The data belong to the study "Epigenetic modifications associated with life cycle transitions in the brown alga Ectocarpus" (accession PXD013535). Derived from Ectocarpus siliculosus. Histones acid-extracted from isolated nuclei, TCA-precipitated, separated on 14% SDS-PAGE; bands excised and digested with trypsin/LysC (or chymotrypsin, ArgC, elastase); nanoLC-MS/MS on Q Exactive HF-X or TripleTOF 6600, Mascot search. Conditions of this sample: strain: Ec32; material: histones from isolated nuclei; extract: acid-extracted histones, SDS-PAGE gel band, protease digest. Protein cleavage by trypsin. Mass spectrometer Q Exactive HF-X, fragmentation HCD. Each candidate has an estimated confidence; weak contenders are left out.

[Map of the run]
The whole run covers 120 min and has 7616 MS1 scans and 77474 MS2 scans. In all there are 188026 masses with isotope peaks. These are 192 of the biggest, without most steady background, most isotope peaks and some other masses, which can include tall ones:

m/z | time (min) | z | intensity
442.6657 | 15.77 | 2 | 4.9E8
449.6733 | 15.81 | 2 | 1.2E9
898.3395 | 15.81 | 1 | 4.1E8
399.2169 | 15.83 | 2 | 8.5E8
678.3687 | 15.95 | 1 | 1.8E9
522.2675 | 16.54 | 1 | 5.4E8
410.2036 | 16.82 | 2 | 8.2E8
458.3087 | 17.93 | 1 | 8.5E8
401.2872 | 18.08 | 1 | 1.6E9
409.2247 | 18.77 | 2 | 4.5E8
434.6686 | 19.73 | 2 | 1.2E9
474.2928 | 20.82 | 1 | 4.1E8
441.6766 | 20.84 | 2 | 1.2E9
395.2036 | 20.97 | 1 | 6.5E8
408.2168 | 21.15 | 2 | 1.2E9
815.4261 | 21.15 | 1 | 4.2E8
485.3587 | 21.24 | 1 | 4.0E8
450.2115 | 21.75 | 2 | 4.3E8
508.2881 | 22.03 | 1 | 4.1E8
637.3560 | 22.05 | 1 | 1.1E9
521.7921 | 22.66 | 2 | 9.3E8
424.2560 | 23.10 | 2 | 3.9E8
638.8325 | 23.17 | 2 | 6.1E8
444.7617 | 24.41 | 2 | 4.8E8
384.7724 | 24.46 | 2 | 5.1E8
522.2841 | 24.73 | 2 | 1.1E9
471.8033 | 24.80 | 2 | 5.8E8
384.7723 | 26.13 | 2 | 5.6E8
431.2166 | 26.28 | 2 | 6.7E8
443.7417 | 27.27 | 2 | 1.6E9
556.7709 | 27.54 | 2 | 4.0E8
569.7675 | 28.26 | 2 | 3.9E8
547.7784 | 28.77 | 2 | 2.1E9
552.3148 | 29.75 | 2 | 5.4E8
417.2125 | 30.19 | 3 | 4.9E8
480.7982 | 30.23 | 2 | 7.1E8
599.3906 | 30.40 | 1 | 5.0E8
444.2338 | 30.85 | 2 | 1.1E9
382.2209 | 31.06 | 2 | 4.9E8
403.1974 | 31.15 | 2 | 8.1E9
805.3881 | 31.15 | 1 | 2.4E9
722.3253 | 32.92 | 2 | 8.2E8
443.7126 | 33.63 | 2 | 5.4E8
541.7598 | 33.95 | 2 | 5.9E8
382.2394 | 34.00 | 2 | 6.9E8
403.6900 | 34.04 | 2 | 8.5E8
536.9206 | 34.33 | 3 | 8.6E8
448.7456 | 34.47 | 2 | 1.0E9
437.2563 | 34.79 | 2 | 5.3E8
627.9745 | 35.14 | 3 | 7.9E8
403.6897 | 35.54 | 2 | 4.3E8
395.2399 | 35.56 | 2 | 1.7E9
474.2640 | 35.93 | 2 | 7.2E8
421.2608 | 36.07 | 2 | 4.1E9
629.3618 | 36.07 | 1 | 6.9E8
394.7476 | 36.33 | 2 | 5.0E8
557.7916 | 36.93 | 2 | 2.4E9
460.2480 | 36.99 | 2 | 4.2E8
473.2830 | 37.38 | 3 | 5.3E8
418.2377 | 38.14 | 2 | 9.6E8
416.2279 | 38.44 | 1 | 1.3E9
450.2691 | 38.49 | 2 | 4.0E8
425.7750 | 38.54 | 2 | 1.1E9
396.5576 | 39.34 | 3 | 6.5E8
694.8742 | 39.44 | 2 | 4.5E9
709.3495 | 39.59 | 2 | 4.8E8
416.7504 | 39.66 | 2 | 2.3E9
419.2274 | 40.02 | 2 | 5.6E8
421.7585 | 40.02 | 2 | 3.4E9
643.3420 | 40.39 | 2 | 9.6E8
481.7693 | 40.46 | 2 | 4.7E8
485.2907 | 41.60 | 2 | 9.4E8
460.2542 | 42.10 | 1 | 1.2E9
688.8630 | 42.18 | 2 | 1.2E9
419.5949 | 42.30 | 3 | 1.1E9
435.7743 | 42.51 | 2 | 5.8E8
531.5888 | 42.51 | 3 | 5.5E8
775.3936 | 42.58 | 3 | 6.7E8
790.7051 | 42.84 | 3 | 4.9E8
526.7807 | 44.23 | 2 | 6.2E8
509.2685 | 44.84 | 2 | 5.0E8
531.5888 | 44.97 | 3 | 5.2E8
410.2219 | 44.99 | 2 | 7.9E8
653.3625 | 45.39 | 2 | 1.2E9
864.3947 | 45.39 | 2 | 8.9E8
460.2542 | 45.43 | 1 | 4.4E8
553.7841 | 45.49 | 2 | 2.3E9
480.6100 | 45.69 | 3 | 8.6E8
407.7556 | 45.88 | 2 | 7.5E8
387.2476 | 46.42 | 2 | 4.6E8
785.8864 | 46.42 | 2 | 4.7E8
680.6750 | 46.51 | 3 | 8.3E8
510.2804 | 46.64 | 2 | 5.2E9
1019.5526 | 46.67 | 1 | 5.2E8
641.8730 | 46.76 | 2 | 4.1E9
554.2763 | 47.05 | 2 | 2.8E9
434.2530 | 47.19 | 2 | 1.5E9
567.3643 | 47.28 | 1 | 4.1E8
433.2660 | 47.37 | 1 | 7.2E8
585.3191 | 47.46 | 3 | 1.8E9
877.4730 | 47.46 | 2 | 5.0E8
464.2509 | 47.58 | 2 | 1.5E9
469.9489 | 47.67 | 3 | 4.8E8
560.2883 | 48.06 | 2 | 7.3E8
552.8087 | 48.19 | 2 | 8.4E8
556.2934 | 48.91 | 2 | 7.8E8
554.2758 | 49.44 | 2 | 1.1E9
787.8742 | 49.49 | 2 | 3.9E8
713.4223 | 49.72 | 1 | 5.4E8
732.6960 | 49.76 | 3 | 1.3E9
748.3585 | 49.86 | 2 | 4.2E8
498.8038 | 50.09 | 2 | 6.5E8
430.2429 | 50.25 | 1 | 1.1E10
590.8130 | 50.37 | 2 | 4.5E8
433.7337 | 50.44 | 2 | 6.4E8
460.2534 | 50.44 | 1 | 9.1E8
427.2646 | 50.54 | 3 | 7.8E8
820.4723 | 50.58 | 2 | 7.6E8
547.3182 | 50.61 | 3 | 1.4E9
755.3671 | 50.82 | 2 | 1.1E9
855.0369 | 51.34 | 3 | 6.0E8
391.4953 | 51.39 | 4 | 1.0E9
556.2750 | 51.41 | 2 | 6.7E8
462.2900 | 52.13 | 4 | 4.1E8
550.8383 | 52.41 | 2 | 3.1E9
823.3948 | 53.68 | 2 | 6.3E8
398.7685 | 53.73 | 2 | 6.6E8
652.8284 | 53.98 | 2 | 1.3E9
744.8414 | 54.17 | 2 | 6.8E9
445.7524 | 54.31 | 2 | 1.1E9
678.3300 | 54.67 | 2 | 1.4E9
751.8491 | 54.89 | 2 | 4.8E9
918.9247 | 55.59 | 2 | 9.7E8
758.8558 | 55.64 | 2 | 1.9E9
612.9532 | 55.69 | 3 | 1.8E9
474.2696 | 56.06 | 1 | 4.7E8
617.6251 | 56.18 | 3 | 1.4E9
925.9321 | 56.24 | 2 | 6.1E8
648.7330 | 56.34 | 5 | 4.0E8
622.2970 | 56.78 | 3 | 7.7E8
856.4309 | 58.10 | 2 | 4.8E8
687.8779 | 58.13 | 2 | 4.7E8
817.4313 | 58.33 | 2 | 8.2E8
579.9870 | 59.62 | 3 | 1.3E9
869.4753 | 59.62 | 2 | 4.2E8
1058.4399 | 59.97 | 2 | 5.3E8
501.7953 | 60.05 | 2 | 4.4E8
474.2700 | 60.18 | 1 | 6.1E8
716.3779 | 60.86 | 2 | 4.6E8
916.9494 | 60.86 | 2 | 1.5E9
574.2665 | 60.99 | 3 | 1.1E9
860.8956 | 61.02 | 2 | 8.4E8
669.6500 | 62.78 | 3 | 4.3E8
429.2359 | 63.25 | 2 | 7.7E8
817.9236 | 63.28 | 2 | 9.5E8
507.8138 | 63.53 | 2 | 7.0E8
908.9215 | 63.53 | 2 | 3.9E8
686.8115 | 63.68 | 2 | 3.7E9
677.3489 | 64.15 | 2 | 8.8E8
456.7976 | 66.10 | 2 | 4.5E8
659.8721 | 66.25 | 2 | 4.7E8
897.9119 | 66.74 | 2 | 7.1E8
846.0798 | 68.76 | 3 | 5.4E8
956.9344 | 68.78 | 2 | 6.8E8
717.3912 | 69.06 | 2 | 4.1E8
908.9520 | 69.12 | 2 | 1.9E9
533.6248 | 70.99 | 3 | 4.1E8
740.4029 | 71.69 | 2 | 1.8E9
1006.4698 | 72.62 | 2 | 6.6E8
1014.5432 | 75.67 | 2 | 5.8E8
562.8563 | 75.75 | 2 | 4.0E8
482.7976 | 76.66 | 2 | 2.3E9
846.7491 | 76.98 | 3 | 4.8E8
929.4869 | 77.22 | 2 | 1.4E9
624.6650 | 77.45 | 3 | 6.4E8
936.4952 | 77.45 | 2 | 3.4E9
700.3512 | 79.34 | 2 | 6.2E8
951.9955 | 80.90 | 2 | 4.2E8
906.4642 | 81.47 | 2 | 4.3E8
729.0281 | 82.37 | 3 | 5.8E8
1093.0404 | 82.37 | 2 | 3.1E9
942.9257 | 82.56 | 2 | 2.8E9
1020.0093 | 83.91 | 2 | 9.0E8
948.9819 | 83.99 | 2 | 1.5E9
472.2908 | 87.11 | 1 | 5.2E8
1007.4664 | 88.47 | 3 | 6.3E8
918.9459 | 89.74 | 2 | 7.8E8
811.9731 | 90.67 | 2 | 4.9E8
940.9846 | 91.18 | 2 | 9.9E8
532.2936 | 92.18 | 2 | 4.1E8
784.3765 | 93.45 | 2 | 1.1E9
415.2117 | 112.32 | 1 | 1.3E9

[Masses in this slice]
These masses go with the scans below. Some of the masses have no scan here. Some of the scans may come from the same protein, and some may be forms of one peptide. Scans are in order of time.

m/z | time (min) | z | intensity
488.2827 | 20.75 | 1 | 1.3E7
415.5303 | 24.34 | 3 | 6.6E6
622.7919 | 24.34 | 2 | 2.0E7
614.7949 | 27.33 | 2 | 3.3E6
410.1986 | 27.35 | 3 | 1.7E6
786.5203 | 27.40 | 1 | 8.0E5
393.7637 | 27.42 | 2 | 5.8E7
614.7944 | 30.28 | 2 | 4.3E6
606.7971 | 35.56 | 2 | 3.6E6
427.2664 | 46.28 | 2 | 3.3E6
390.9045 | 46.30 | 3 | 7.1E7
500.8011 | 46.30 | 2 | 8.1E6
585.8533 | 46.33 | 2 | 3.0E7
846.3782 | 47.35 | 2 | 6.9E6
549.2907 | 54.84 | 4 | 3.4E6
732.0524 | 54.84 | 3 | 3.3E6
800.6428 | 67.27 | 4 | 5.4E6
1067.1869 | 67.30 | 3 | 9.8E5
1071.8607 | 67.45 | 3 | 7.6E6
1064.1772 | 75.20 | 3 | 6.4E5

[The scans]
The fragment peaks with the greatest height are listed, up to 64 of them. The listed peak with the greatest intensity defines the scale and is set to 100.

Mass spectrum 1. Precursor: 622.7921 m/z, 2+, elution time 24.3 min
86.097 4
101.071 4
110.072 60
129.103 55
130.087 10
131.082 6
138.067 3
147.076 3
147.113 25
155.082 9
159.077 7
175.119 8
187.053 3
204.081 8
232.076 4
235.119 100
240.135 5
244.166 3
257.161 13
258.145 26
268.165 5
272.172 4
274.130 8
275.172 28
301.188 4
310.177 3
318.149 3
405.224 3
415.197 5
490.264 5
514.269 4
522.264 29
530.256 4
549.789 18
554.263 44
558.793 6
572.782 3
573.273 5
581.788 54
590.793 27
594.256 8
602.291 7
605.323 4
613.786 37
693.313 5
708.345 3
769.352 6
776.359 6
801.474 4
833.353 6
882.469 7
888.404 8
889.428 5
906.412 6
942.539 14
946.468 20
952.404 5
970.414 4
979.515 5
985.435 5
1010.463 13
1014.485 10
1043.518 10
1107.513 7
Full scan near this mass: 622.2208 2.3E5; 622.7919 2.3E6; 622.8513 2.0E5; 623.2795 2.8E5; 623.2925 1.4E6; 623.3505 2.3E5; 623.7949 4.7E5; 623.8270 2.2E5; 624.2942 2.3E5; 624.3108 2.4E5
Match: HPGIM(ox)VGM(ox)DQK (high, 99%)
From: Actin (ACT1, D7FQK6)
Explained peaks: 86.097 is immonium L/I | 101.071 is immonium Q | 110.072 is immonium H | 129.103 is y1-18 | 130.087 is y1-17 | 147.113 is y1 | 155.082 is internal PG | 235.119 is b2 | 257.161 is y2-18 | 258.145 is y2-17 | 268.165 is internal PGI | 274.130 is b3-18 | 275.172 is y2 | 318.149 is internal GIM(ox) | 405.224 is b4 | 514.269 is internal PGIM(ox)V | 522.264 is y10-64^2+ | 530.256 is y5-64 | 554.263 is y10^2+ | 590.793 is precursor-64^2+ | 594.256 is y5 | 613.786 is precursor-18^2+ | 708.345 is b7 | 776.359 is y7-64 | 906.412 is b9-64 | 946.468 is y9-64 | 952.404 is b9-18 | 970.414 is b9 | 1010.463 is y9 | 1043.518 is y10-64 | 1107.513 is y10

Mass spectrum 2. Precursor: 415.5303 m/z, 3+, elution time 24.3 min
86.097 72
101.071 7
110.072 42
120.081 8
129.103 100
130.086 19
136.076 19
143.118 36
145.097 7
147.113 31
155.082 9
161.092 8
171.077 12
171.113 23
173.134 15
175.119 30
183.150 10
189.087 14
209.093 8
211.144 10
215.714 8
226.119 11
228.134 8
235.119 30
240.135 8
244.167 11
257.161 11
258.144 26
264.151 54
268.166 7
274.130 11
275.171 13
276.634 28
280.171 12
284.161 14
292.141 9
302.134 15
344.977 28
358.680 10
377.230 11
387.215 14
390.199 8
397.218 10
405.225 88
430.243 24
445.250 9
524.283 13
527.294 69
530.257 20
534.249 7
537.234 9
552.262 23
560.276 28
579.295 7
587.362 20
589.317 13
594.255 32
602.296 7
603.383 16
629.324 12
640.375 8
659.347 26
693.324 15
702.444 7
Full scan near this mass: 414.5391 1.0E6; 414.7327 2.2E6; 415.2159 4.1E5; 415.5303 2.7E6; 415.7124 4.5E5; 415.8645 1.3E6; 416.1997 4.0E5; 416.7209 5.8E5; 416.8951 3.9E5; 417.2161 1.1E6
The same neutral mass as scan 1, in a different charge state and at about the same time. Shared peaks include that scan's b2, b4, y1, y2 and y5.
Match: HPGIM(ox)VGM(ox)DQK (high, 99%)
From: Actin (ACT1, D7FQK6)
Explained peaks: 86.097 is immonium L/I | 101.071 is immonium Q | 110.072 is immonium H | 129.103 is y1-18 | 130.086 is y1-17 | 147.113 is y1 | 235.119 is b2 | 257.161 is y2-18 | 258.144 is y2-17 | 268.166 is internal PGI | 274.130 is b3-18 | 275.171 is y2 | 276.634 is b5^2+ | 292.141 is b3 | 377.230 is a4 | 387.215 is b4-18 | 390.199 is y3 | 405.225 is b4 | 530.257 is y5-64 | 534.249 is b5-18 | 537.234 is y4 | 552.262 is b5 | 594.255 is y5 | 629.324 is y6-64 | 693.324 is y6

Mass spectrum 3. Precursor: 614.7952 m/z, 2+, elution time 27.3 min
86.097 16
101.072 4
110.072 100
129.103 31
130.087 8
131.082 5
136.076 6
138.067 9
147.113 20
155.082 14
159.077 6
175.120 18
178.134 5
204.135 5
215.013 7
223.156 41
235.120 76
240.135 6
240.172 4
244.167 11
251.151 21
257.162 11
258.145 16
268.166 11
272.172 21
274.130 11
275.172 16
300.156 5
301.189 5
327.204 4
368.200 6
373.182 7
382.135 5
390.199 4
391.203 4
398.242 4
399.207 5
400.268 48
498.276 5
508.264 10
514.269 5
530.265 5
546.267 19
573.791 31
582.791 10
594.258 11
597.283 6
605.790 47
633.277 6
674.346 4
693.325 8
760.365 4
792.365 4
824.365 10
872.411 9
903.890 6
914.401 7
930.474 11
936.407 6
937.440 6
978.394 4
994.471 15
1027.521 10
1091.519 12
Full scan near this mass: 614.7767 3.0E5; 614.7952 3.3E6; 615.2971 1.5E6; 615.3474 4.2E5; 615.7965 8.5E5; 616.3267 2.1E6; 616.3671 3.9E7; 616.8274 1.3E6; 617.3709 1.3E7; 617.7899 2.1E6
Against scan 2, the neutral mass is about 15.99 Da lighter. The peaks in common include that scan's b2, y1, y2, y3, y5 and y6.
Match: HPGIMVGM(ox)DQK (high, 99%)
From: Actin (ACT1, D7FQK6)
Explained peaks: 86.097 is immonium L/I | 101.072 is immonium Q | 110.072 is immonium H | 129.103 is y1-18 | 130.087 is y1-17 | 147.113 is y1 | 155.082 is internal PG | 235.120 is b2 | 257.162 is y2-18 | 258.145 is y2-17 | 268.166 is internal PGI | 274.130 is b3-18 | 275.172 is y2 | 390.199 is y3 | 399.207 is internal PGIM | 498.276 is internal PGIMV | 514.269 is y10-64^2+ | 546.267 is y10^2+ | 594.258 is y5 | 605.790 is precursor-18^2+ | 674.346 is b7-18 | 693.325 is y6 | 760.365 is y7-64 | 824.365 is y7 | 930.474 is y9-64 | 936.407 is b9-18 | 994.471 is y9 | 1027.521 is y10-64 | 1091.519 is y10

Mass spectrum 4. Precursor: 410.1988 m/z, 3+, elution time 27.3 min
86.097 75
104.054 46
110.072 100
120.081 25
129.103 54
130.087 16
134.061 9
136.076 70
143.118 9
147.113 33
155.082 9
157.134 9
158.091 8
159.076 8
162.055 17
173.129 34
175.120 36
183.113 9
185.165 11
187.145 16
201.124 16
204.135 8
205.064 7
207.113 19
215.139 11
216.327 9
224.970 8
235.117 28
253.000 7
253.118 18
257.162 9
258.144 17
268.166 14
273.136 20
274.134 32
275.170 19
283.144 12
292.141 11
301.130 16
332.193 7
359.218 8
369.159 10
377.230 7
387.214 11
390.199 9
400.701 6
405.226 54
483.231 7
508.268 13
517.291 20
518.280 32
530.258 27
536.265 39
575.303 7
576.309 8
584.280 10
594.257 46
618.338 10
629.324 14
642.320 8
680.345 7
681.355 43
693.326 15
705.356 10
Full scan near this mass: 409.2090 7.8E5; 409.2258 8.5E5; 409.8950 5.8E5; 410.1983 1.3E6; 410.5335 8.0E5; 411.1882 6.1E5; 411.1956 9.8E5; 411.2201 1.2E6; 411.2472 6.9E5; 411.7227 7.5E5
Same neutral mass as scan 3, at another charge and at about the same time. Recurring here: that scan's b2, y1, y2, y3, y5 and y6.
Match: HPGIMVGM(ox)DQK (high, 99%)
From: Actin (ACT1, D7FQK6)
Explained peaks: 86.097 is immonium L/I | 104.054 is immonium M | 110.072 is immonium H | 129.103 is y1-18 | 130.087 is y1-17 | 147.113 is y1 | 155.082 is internal PG | 205.064 is internal GM(ox) | 235.117 is b2 | 257.162 is y2-18 | 258.144 is y2-17 | 268.166 is internal PGI | 274.134 is b3-18 | 275.170 is y2 | 292.141 is b3 | 377.230 is a4 | 387.214 is b4-18 | 390.199 is y3 | 405.226 is b4 | 508.268 is a5 | 530.258 is y5-64 | 536.265 is b5 | 594.257 is y5 | 629.324 is y6-64 | 693.326 is y6

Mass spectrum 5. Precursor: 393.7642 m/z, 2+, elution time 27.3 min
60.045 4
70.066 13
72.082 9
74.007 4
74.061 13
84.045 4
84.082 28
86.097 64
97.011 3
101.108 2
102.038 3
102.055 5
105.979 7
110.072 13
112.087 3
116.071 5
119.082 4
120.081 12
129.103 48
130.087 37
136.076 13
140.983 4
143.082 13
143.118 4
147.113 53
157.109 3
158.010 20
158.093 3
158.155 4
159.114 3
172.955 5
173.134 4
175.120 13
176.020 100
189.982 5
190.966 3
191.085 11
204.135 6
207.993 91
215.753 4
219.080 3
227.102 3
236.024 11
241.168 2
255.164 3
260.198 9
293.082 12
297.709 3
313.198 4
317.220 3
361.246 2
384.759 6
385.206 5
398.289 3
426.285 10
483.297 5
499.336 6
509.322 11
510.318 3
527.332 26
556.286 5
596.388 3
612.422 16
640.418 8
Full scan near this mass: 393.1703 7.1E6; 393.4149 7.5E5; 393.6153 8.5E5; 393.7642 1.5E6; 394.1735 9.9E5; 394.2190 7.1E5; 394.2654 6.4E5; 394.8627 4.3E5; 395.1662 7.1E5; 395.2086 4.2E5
Match: RGVLTLK (fairly high, 90%)
From: Actin (ACT1, D7FQK6)
Explained peaks: 72.082 is immonium V | 74.061 is immonium T | 84.082 is immonium K-17 | 86.097 is immonium L/I | 101.108 is immonium K | 112.087 is immonium R-17 | 129.103 is y1-18 | 130.087 is y1-17 | 147.113 is y1 | 255.164 is b5-18^2+ | 260.198 is y2 | 313.198 is b3 | 361.246 is y3 | 384.759 is precursor-18^2+ | 398.289 is a4 | 426.285 is b4 | 499.336 is a5 | 509.322 is b5-18 | 527.332 is b5 | 612.422 is a6 | 640.418 is b6

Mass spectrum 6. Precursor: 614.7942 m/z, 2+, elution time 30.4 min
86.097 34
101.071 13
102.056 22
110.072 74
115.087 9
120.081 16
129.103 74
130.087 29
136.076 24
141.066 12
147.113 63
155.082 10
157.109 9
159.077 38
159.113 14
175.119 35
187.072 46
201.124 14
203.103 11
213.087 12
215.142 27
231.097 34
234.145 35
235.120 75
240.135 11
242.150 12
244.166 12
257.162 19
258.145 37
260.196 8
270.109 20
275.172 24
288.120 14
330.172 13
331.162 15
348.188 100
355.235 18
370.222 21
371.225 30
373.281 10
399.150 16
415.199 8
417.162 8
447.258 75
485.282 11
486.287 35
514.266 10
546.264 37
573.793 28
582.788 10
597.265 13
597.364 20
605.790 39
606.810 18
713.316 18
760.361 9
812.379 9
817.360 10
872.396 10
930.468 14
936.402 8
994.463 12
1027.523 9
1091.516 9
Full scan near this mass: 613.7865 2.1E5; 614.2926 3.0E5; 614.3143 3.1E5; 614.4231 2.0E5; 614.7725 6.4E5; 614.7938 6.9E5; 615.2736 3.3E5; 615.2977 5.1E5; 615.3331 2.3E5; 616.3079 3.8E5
Same neutral mass as scan 4, at another charge, but 3 min later. A modification may sit on another residue here, which would move the fragments between the two sites. The peaks in common include that scan's b2, y1 and y2.
Match: HPGIM(ox)VGMDQK (medium, 70%); or HPGIMVGM(ox)DQK (very low, 20%)
From: Actin (ACT1, D7FQK6)
Explained peaks for the first candidate: 86.097 is immonium L/I | 101.071 is immonium Q | 110.072 is immonium H | 129.103 is y1-18 | 130.087 is y1-17 | 147.113 is y1 | 235.120 is b2 | 257.162 is y2-18 | 258.145 is y2-17 | 275.172 is y2 | 415.199 is internal PGIM(ox) | 514.266 is y10-64^2+ | 546.264 is y10^2+ | 605.790 is precursor-18^2+ | 760.361 is y7-64 | 930.468 is y9-64 | 936.402 is b9-18 | 994.463 is y9 | 1027.523 is y10-64 | 1091.516 is y10

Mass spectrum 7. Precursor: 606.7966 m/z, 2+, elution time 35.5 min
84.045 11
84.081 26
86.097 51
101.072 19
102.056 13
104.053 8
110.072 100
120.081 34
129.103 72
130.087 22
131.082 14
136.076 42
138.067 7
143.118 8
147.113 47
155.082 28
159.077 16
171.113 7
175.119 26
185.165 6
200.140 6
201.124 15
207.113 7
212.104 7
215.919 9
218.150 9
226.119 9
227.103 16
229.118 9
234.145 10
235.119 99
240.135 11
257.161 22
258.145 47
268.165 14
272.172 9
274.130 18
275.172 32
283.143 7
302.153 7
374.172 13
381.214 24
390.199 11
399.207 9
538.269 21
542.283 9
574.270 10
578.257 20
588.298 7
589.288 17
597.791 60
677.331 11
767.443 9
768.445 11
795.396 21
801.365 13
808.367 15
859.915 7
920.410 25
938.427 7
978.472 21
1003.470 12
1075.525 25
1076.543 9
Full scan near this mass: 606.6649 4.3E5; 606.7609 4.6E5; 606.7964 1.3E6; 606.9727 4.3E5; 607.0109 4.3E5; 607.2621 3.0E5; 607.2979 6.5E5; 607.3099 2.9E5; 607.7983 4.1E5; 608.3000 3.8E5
Compared with scan 4, the neutral mass is about 16.00 Da lighter. Recurring here: scan 4's b2, y1, y2 and y3. Moved by the same mass: that scan's y5 to 578.257, y6 to 677.331.
Match: HPGIMVGMDQK (high, 99%)
From: Actin (ACT1, D7FQK6)
Explained peaks: 84.045 is immonium Q-17 | 84.081 is immonium K-17 | 86.097 is immonium L/I | 101.072 is immonium Q | 104.053 is immonium M | 110.072 is immonium H | 129.103 is y1-18 | 130.087 is y1-17 | 143.118 is internal GI-28 | 147.113 is y1 | 155.082 is internal PG | 171.113 is internal GI | 235.119 is b2 | 257.161 is y2-18 | 258.145 is y2-17 | 268.165 is internal PGI | 274.130 is b3-18 | 275.172 is y2 | 302.153 is internal GIM | 390.199 is y3 | 399.207 is internal PGIM | 538.269 is y10^2+ | 578.257 is y5 | 597.791 is precursor-18^2+ | 677.331 is y6 | 808.367 is y7 | 920.410 is b9-18 | 938.427 is b9 | 978.472 is y9 | 1075.525 is y10

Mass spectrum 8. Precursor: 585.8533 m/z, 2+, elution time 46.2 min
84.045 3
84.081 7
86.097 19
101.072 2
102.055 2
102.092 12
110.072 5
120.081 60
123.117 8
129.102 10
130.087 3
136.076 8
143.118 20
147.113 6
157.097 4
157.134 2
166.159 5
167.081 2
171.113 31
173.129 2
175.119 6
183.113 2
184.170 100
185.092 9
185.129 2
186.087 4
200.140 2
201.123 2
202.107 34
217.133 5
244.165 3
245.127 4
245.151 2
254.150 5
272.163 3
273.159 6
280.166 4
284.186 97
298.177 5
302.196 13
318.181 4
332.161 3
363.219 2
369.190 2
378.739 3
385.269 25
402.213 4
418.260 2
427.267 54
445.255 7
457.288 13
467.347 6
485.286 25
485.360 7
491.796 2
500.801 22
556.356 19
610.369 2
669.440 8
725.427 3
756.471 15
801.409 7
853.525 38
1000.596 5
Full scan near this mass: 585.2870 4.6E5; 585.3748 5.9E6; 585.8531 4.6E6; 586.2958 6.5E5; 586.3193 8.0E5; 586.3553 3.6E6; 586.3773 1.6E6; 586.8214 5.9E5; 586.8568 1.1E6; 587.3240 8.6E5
Match: AVFPSIVGRPK (high, 99%)
From: Actin (ACT1, D7FQK6)
Explained peaks: 84.081 is immonium K-17 | 86.097 is immonium L/I | 120.081 is immonium F | 129.102 is y1-18 | 130.087 is y1-17 | 143.118 is a2 | 147.113 is y1 | 157.097 is internal VG | 167.081 is internal PS-18 | 171.113 is b2 | 173.129 is internal SI-28 | 183.113 is internal SI-18 | 185.092 is internal PS | 201.123 is internal SI | 217.133 is internal FP-28 | 244.165 is y2 | 245.127 is internal FP | 280.166 is internal PSI-18 | 298.177 is internal PSI | 318.181 is b3 | 332.161 is internal FPS | 378.739 is y7^2+ | 418.260 is y8-18^2+ | 427.267 is y8^2+ | 457.288 is y4 | 491.796 is y9-18^2+ | 500.801 is y9^2+ | 556.356 is y5 | 610.369 is internal PSIVGR | 669.440 is y6 | 756.471 is y7 | 853.525 is y8 | 1000.596 is y9

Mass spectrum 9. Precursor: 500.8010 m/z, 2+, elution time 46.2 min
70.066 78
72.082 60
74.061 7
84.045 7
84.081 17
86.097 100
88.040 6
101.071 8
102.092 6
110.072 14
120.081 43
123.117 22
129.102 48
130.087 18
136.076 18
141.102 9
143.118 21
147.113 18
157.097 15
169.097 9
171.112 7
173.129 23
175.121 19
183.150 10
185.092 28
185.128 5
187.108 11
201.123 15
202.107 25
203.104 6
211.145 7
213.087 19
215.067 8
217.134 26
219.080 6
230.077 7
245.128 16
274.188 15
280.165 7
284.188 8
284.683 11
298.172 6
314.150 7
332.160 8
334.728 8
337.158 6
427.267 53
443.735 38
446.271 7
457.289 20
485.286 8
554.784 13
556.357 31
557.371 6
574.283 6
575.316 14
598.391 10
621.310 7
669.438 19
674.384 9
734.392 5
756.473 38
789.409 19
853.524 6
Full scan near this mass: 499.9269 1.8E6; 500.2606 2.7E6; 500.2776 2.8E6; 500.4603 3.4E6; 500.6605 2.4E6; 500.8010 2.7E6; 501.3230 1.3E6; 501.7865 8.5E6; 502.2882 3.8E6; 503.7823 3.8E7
Compared with scan 8, this peptide measures about 170.10 Da lighter. The two peak together, so the shorter may have broken off the longer in the ion source. The peaks in common include scan 8's y1, y4, y5, y6, y7, y8 and y8^2+.
Match: FPSIVGRPK (high, 99%)
From: Actin (ACT1, D7FQK6)
Explained peaks: 70.066 is immonium P | 72.082 is immonium V | 84.081 is immonium K-17 | 86.097 is immonium L/I | 120.081 is immonium F | 129.102 is y1-18 | 130.087 is y1-17 | 147.113 is y1 | 157.097 is internal VG | 173.129 is internal SI-28 | 185.092 is internal PS | 201.123 is internal SI | 217.134 is a2 | 245.128 is b2 | 314.150 is b3-18 | 332.160 is b3 | 427.267 is y8^2+ | 457.289 is y4 | 556.357 is y5 | 669.438 is y6 | 756.473 is y7 | 853.524 is y8

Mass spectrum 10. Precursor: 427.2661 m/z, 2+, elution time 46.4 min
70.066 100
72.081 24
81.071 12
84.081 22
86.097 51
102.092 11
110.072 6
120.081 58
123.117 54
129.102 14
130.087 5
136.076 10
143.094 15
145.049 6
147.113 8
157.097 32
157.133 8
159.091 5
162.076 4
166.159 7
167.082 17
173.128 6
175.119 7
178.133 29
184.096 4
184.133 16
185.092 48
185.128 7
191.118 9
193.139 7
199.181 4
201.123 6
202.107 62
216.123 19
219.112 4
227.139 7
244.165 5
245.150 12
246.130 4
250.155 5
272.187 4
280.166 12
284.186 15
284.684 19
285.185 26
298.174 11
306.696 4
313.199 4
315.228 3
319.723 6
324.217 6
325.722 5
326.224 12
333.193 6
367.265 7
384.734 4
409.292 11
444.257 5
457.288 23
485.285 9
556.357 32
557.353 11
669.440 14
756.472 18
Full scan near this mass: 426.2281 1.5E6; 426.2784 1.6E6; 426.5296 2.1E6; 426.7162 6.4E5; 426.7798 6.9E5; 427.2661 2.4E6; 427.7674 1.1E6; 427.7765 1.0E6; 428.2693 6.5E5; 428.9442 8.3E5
Against scan 9, this peptide measures about 147.07 Da lighter. The two peak together, so the shorter may have broken off the longer in the ion source. Shared peaks include scan 9's y1, y4, y5, y6 and y7. Moved by the same mass: that scan's b3 to 185.092 (b2 here).
Match: PSIVGRPK (high, 99%)
From: Actin (ACT1, D7FQK6)
Explained peaks: 70.066 is immonium P | 72.081 is immonium V | 84.081 is immonium K-17 | 86.097 is immonium L/I | 129.102 is y1-18 | 130.087 is y1-17 | 147.113 is y1 | 157.097 is a2 | 167.082 is b2-18 | 173.128 is internal SI-28 | 185.092 is b2 | 201.123 is internal SI | 227.139 is y2-17 | 244.165 is y2 | 280.166 is b3-18 | 298.174 is b3 | 313.199 is internal VGR | 457.288 is y4 | 556.357 is y5 | 669.440 is y6 | 756.472 is y7

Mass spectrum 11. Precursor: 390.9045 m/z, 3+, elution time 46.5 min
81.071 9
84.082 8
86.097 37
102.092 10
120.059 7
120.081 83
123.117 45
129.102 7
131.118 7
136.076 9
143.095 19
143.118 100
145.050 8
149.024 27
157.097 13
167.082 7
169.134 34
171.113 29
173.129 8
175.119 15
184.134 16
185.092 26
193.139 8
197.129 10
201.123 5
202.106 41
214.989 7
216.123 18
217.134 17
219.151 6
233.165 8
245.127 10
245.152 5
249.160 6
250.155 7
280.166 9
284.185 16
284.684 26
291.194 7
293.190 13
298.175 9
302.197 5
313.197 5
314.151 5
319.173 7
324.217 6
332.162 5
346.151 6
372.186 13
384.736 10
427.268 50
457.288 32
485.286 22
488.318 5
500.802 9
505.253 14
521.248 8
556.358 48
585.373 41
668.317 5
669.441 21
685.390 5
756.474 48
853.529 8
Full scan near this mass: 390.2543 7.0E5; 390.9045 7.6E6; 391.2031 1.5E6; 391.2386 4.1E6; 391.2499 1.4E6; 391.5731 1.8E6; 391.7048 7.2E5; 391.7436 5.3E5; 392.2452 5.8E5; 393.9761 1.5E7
The same neutral mass as scan 8, in a different charge state and at about the same time. The peaks in common include that scan's b2, y4, y5, y6, y7, y8, y8^2+ and y9^2+.
Match: AVFPSIVGRPK (high, 99%)
From: Actin (ACT1, D7FQK6)
Explained peaks: 84.082 is immonium K-17 | 86.097 is immonium L/I | 120.081 is immonium F | 129.102 is y1-18 | 143.118 is a2 | 157.097 is internal VG | 167.082 is internal PS-18 | 171.113 is b2 | 173.129 is internal SI-28 | 185.092 is internal PS | 201.123 is internal SI | 217.134 is internal FP-28 | 245.127 is internal FP | 280.166 is internal PSI-18 | 298.175 is internal PSI | 313.197 is internal VGR | 314.151 is internal FPS-18 | 332.162 is internal FPS | 427.268 is y8^2+ | 457.288 is y4 | 500.802 is y9^2+ | 556.358 is y5 | 669.441 is y6 | 756.474 is y7 | 853.529 is y8

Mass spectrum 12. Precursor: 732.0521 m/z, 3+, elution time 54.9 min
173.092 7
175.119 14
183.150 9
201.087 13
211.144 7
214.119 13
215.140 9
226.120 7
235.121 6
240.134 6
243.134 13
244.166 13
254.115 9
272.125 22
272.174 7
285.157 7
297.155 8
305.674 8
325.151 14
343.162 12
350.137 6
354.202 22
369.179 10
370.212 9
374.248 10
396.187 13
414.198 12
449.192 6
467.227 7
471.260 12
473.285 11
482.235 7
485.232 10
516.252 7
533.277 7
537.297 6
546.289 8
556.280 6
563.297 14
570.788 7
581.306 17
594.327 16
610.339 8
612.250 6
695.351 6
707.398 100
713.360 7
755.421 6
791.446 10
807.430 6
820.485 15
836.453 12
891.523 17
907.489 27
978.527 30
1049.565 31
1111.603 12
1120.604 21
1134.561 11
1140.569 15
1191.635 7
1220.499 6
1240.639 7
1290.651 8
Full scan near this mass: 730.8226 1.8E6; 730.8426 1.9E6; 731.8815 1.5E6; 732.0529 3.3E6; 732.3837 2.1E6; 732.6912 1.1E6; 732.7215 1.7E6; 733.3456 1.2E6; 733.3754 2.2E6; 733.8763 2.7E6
Match: GVSHTVPIYEGYALPHAINR (high, 99%)
From: Actin (ACT1, D7FQK6)
Explained peaks: 175.119 is y1 | 183.150 is internal PI-28 | 211.144 is internal PI | 226.120 is b3-18 | 235.121 is internal PH | 305.674 is y5^2+ | 350.137 is internal YEG | 354.202 is y6^2+ | 473.285 is y4 | 482.235 is b5 | 533.277 is b10-18^2+ | 563.297 is b6-18 | 570.788 is b11^2+ | 581.306 is b6 | 610.339 is y5 | 707.398 is y6 | 791.446 is b8 | 807.430 is y14^2+ | 820.485 is y7 | 891.523 is y8 | 907.489 is y16^2+ | 1111.603 is y10 | 1140.569 is b11 | 1240.639 is y11

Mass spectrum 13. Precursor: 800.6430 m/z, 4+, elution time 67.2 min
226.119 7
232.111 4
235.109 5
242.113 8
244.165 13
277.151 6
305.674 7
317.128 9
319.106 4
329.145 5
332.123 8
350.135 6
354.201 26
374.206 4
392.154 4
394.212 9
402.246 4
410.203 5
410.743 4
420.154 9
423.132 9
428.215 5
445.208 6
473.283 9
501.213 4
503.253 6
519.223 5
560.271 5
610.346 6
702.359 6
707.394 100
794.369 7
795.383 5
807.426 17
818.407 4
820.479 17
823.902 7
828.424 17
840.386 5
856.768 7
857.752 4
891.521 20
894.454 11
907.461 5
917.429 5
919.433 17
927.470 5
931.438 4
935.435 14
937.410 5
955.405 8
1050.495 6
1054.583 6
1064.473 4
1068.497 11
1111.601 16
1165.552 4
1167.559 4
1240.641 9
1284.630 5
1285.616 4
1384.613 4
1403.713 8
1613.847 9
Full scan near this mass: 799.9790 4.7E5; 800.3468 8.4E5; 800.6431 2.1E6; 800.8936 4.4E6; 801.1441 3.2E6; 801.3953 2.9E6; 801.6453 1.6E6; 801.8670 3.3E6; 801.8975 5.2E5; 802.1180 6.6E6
Against scan 12, the neutral mass is about 1005.41 Da heavier. Recurring here: scan 12's y5^2+, y6, y6^2+, y7, y8, y10, y11 and y14^2+.
Match: TTGC(cam)VLDSGDGVSHTVPIYEGYALPHAINR (high, 99%)
From: Actin (ACT1, D7FQK6)
Explained peaks: 235.109 is internal YA | 242.113 is b3-18 | 305.674 is y5^2+ | 317.128 is internal GC(cam)V | 319.106 is internal TGC(cam) | 329.145 is internal GDGV | 332.123 is internal YEG-18 | 350.135 is internal YEG | 354.201 is y6^2+ | 374.206 is internal PIY | 402.246 is y3 | 410.743 is y7^2+ | 420.154 is b4 | 473.283 is y4 | 501.213 is b5-18 | 503.253 is internal PIYE | 519.223 is b5 | 560.271 is internal PIYEG | 610.346 is y5 | 702.359 is y12^2+ | 707.394 is y6 | 807.426 is y14^2+ | 818.407 is y23^3+ | 820.479 is y7 | 891.521 is y8 | 894.454 is y25^3+ | 927.470 is y26^3+ | 1054.583 is y9 | 1064.473 is b21-18^2+ | 1111.601 is y10 | 1240.641 is y11 | 1284.630 is y24^2+ | 1403.713 is y12 | 1613.847 is y14

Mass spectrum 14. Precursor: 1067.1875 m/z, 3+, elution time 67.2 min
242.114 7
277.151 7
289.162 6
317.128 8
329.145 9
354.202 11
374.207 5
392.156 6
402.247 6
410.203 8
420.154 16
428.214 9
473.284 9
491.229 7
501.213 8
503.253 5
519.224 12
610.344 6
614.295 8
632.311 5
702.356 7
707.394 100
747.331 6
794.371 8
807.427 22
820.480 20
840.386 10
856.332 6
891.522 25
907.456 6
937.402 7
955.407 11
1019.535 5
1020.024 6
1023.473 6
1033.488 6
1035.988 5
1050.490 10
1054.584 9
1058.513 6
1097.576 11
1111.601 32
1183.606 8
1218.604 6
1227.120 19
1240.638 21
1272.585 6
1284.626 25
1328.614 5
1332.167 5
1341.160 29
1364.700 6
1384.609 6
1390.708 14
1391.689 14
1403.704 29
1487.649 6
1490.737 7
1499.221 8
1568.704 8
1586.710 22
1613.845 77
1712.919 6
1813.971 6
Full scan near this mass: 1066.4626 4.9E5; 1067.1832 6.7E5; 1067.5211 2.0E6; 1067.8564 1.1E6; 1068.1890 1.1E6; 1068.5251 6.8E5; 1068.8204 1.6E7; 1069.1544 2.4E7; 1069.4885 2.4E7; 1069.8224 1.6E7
The same neutral mass as scan 13, at another charge and at about the same time. Shared peaks include that scan's y9, y10, y11, y12, y12^2+, y14, y14^2+ and y24^2+.
Match: TTGC(cam)VLDSGDGVSHTVPIYEGYALPHAINR (high, 99%)
From: Actin (ACT1, D7FQK6)
Explained peaks: 242.114 is b3-18 | 289.162 is y2 | 317.128 is internal GC(cam)V | 329.145 is internal GDGV | 354.202 is y6^2+ | 374.207 is internal PIY | 402.247 is y3 | 420.154 is b4 | 473.284 is y4 | 491.229 is a5 | 501.213 is b5-18 | 503.253 is internal PIYE | 519.224 is b5 | 610.344 is y5 | 614.295 is b6-18 | 632.311 is b6 | 702.356 is y12^2+ | 707.394 is y6 | 747.331 is b7 | 807.427 is y14^2+ | 820.480 is y7 | 891.522 is y8 | 1019.535 is y18^2+ | 1035.988 is b20-18^2+ | 1054.584 is y9 | 1097.576 is y20^2+ | 1111.601 is y10 | 1183.606 is y22^2+ | 1218.604 is y23-17^2+ | 1227.120 is y23^2+ | 1240.638 is y11 | 1284.626 is y24^2+ | 1332.167 is y25-18^2+ | 1341.160 is y25^2+ | 1390.708 is y26^2+ | 1403.704 is y12 | 1487.649 is b15 | 1490.737 is y28-17^2+ | 1499.221 is y28^2+ | 1568.704 is b16-18 | 1586.710 is b16 | 1613.845 is y14 | 1712.919 is y15 | 1813.971 is y16

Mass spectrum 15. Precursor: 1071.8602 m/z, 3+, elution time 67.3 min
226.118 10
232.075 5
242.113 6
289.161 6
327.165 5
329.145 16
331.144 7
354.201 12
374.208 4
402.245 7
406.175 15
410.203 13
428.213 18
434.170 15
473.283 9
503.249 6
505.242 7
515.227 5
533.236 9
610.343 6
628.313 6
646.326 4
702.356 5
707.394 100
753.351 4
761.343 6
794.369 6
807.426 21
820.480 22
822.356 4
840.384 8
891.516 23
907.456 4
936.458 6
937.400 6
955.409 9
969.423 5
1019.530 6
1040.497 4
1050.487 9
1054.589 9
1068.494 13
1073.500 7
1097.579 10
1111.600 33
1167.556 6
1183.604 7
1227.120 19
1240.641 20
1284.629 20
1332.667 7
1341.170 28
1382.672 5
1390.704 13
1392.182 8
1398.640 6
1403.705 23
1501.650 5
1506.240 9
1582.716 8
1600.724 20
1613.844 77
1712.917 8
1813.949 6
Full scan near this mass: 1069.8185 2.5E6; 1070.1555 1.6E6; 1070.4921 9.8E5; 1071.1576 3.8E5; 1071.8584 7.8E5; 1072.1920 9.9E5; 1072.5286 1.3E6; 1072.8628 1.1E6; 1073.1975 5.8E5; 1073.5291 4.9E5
Against scan 13, this peptide measures about 14.02 Da heavier. Shared peaks include that scan's y9, y10, y11, y12, y12^2+, y14, y14^2+ and y24^2+. Shifted by that mass: scan 13's b4 to 434.170, b5 to 533.236.
Match: TTGC(pam)VLDSGDGVSHTVPIYEGYALPHAINR (medium, 75%); or none of these (very low, 25%)
From: Actin (ACT1, D7FQK6), if the peptide is right
Explained peaks: 232.075 is internal GC(pam) | 242.113 is b3-18 | 289.161 is y2 | 329.145 is internal GDGV | 331.144 is internal GC(pam)V | 354.201 is y6^2+ | 374.208 is internal PIY | 402.245 is y3 | 406.175 is a4 | 434.170 is b4 | 473.283 is y4 | 503.249 is internal PIYE | 505.242 is a5 | 515.227 is b5-18 | 533.236 is b5 | 610.343 is y5 | 628.313 is b6-18 | 646.326 is b6 | 702.356 is y12^2+ | 707.394 is y6 | 761.343 is b7 | 807.426 is y14^2+ | 820.480 is y7 | 840.384 is b17-18^2+ | 891.516 is y8 | 1019.530 is y18^2+ | 1054.589 is y9 | 1097.579 is y20^2+ | 1111.600 is y10 | 1183.604 is y22^2+ | 1227.120 is y23^2+ | 1240.641 is y11 | 1284.629 is y24^2+ | 1332.667 is y25-17^2+ | 1341.170 is y25^2+ | 1390.704 is y26^2+ | 1403.705 is y12 | 1501.650 is b15 | 1506.240 is y28^2+ | 1582.716 is b16-18 | 1600.724 is b16 | 1613.844 is y14 | 1712.917 is y15 | 1813.949 is y16

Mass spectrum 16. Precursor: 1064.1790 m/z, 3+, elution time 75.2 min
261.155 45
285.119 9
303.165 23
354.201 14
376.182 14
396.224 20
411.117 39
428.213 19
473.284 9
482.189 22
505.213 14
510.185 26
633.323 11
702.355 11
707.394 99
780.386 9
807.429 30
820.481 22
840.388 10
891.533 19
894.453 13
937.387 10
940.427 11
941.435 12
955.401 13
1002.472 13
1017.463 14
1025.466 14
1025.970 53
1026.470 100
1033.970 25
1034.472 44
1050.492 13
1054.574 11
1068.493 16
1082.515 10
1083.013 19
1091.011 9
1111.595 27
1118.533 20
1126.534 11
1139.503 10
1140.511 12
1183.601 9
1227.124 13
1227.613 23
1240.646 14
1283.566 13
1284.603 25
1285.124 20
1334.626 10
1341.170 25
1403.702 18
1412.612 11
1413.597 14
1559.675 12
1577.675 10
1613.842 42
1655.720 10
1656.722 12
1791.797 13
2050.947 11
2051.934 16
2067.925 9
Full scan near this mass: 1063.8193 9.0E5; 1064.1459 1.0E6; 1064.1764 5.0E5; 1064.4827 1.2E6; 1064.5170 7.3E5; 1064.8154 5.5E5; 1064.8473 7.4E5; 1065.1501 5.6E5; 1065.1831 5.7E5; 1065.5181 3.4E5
Match: TTGC(triox)VLDSGDGVSHTVPIYEGYALPHAINR (very low, 35%); or none of these (medium, 65%)
From: Actin (ACT1, D7FQK6), if the peptide is right
Explained peaks: 354.201 is y6^2+ | 411.117 is b4 | 473.284 is y4 | 482.189 is a5 | 510.185 is b5 | 702.355 is y12^2+ | 707.394 is y6 | 807.429 is y14^2+ | 820.481 is y7 | 891.533 is y8 | 1054.574 is y9 | 1111.595 is y10 | 1183.601 is y22^2+ | 1227.124 is y23^2+ | 1240.646 is y11 | 1284.603 is y24^2+ | 1341.170 is y25^2+ | 1403.702 is y12 | 1559.675 is b16-18 | 1577.675 is b16 | 1613.842 is y14 | 1656.722 is b17-18

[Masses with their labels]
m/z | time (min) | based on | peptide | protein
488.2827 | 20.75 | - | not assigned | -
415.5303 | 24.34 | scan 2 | HPGIM(ox)VGM(ox)DQK | ACT1
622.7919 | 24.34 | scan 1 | HPGIM(ox)VGM(ox)DQK | ACT1
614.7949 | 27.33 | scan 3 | HPGIMVGM(ox)DQK | ACT1
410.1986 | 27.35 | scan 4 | HPGIMVGM(ox)DQK | ACT1
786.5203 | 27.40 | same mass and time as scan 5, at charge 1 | RGVLTLK | ACT1
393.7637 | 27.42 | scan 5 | RGVLTLK | ACT1
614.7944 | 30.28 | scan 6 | HPGIM(ox)VGMDQK (site uncertain) | ACT1
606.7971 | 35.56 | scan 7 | HPGIMVGMDQK | ACT1
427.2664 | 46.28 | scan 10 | PSIVGRPK | ACT1
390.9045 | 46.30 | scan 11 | AVFPSIVGRPK | ACT1
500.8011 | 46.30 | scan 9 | FPSIVGRPK | ACT1
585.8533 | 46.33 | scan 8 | AVFPSIVGRPK | ACT1
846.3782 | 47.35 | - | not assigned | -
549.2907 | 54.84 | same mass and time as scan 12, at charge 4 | GVSHTVPIYEGYALPHAINR | ACT1
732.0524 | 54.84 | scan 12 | GVSHTVPIYEGYALPHAINR | ACT1
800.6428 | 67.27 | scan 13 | TTGC(cam)VLDSGDGVSHTVPIYEGYALPHAINR | ACT1
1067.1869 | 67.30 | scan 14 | TTGC(cam)VLDSGDGVSHTVPIYEGYALPHAINR | ACT1
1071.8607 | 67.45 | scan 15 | TTGC(pam)VLDSGDGVSHTVPIYEGYALPHAINR (uncertain) | ACT1, if the peptide is right
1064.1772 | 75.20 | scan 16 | TTGC(triox)VLDSGDGVSHTVPIYEGYALPHAINR (only a guess) | ACT1, if the peptide is right

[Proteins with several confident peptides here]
- Scans 1, 2, 3, 4, 5, 6, 7, 8, 9, 10, 11, 12, 13 and 14: 7 peptides of Actin (ACT1, D7FQK6). These scans cover residues 30-51, 63-69 and 149-178 of its 376 residues. Scans 15 and 16 may belong here too.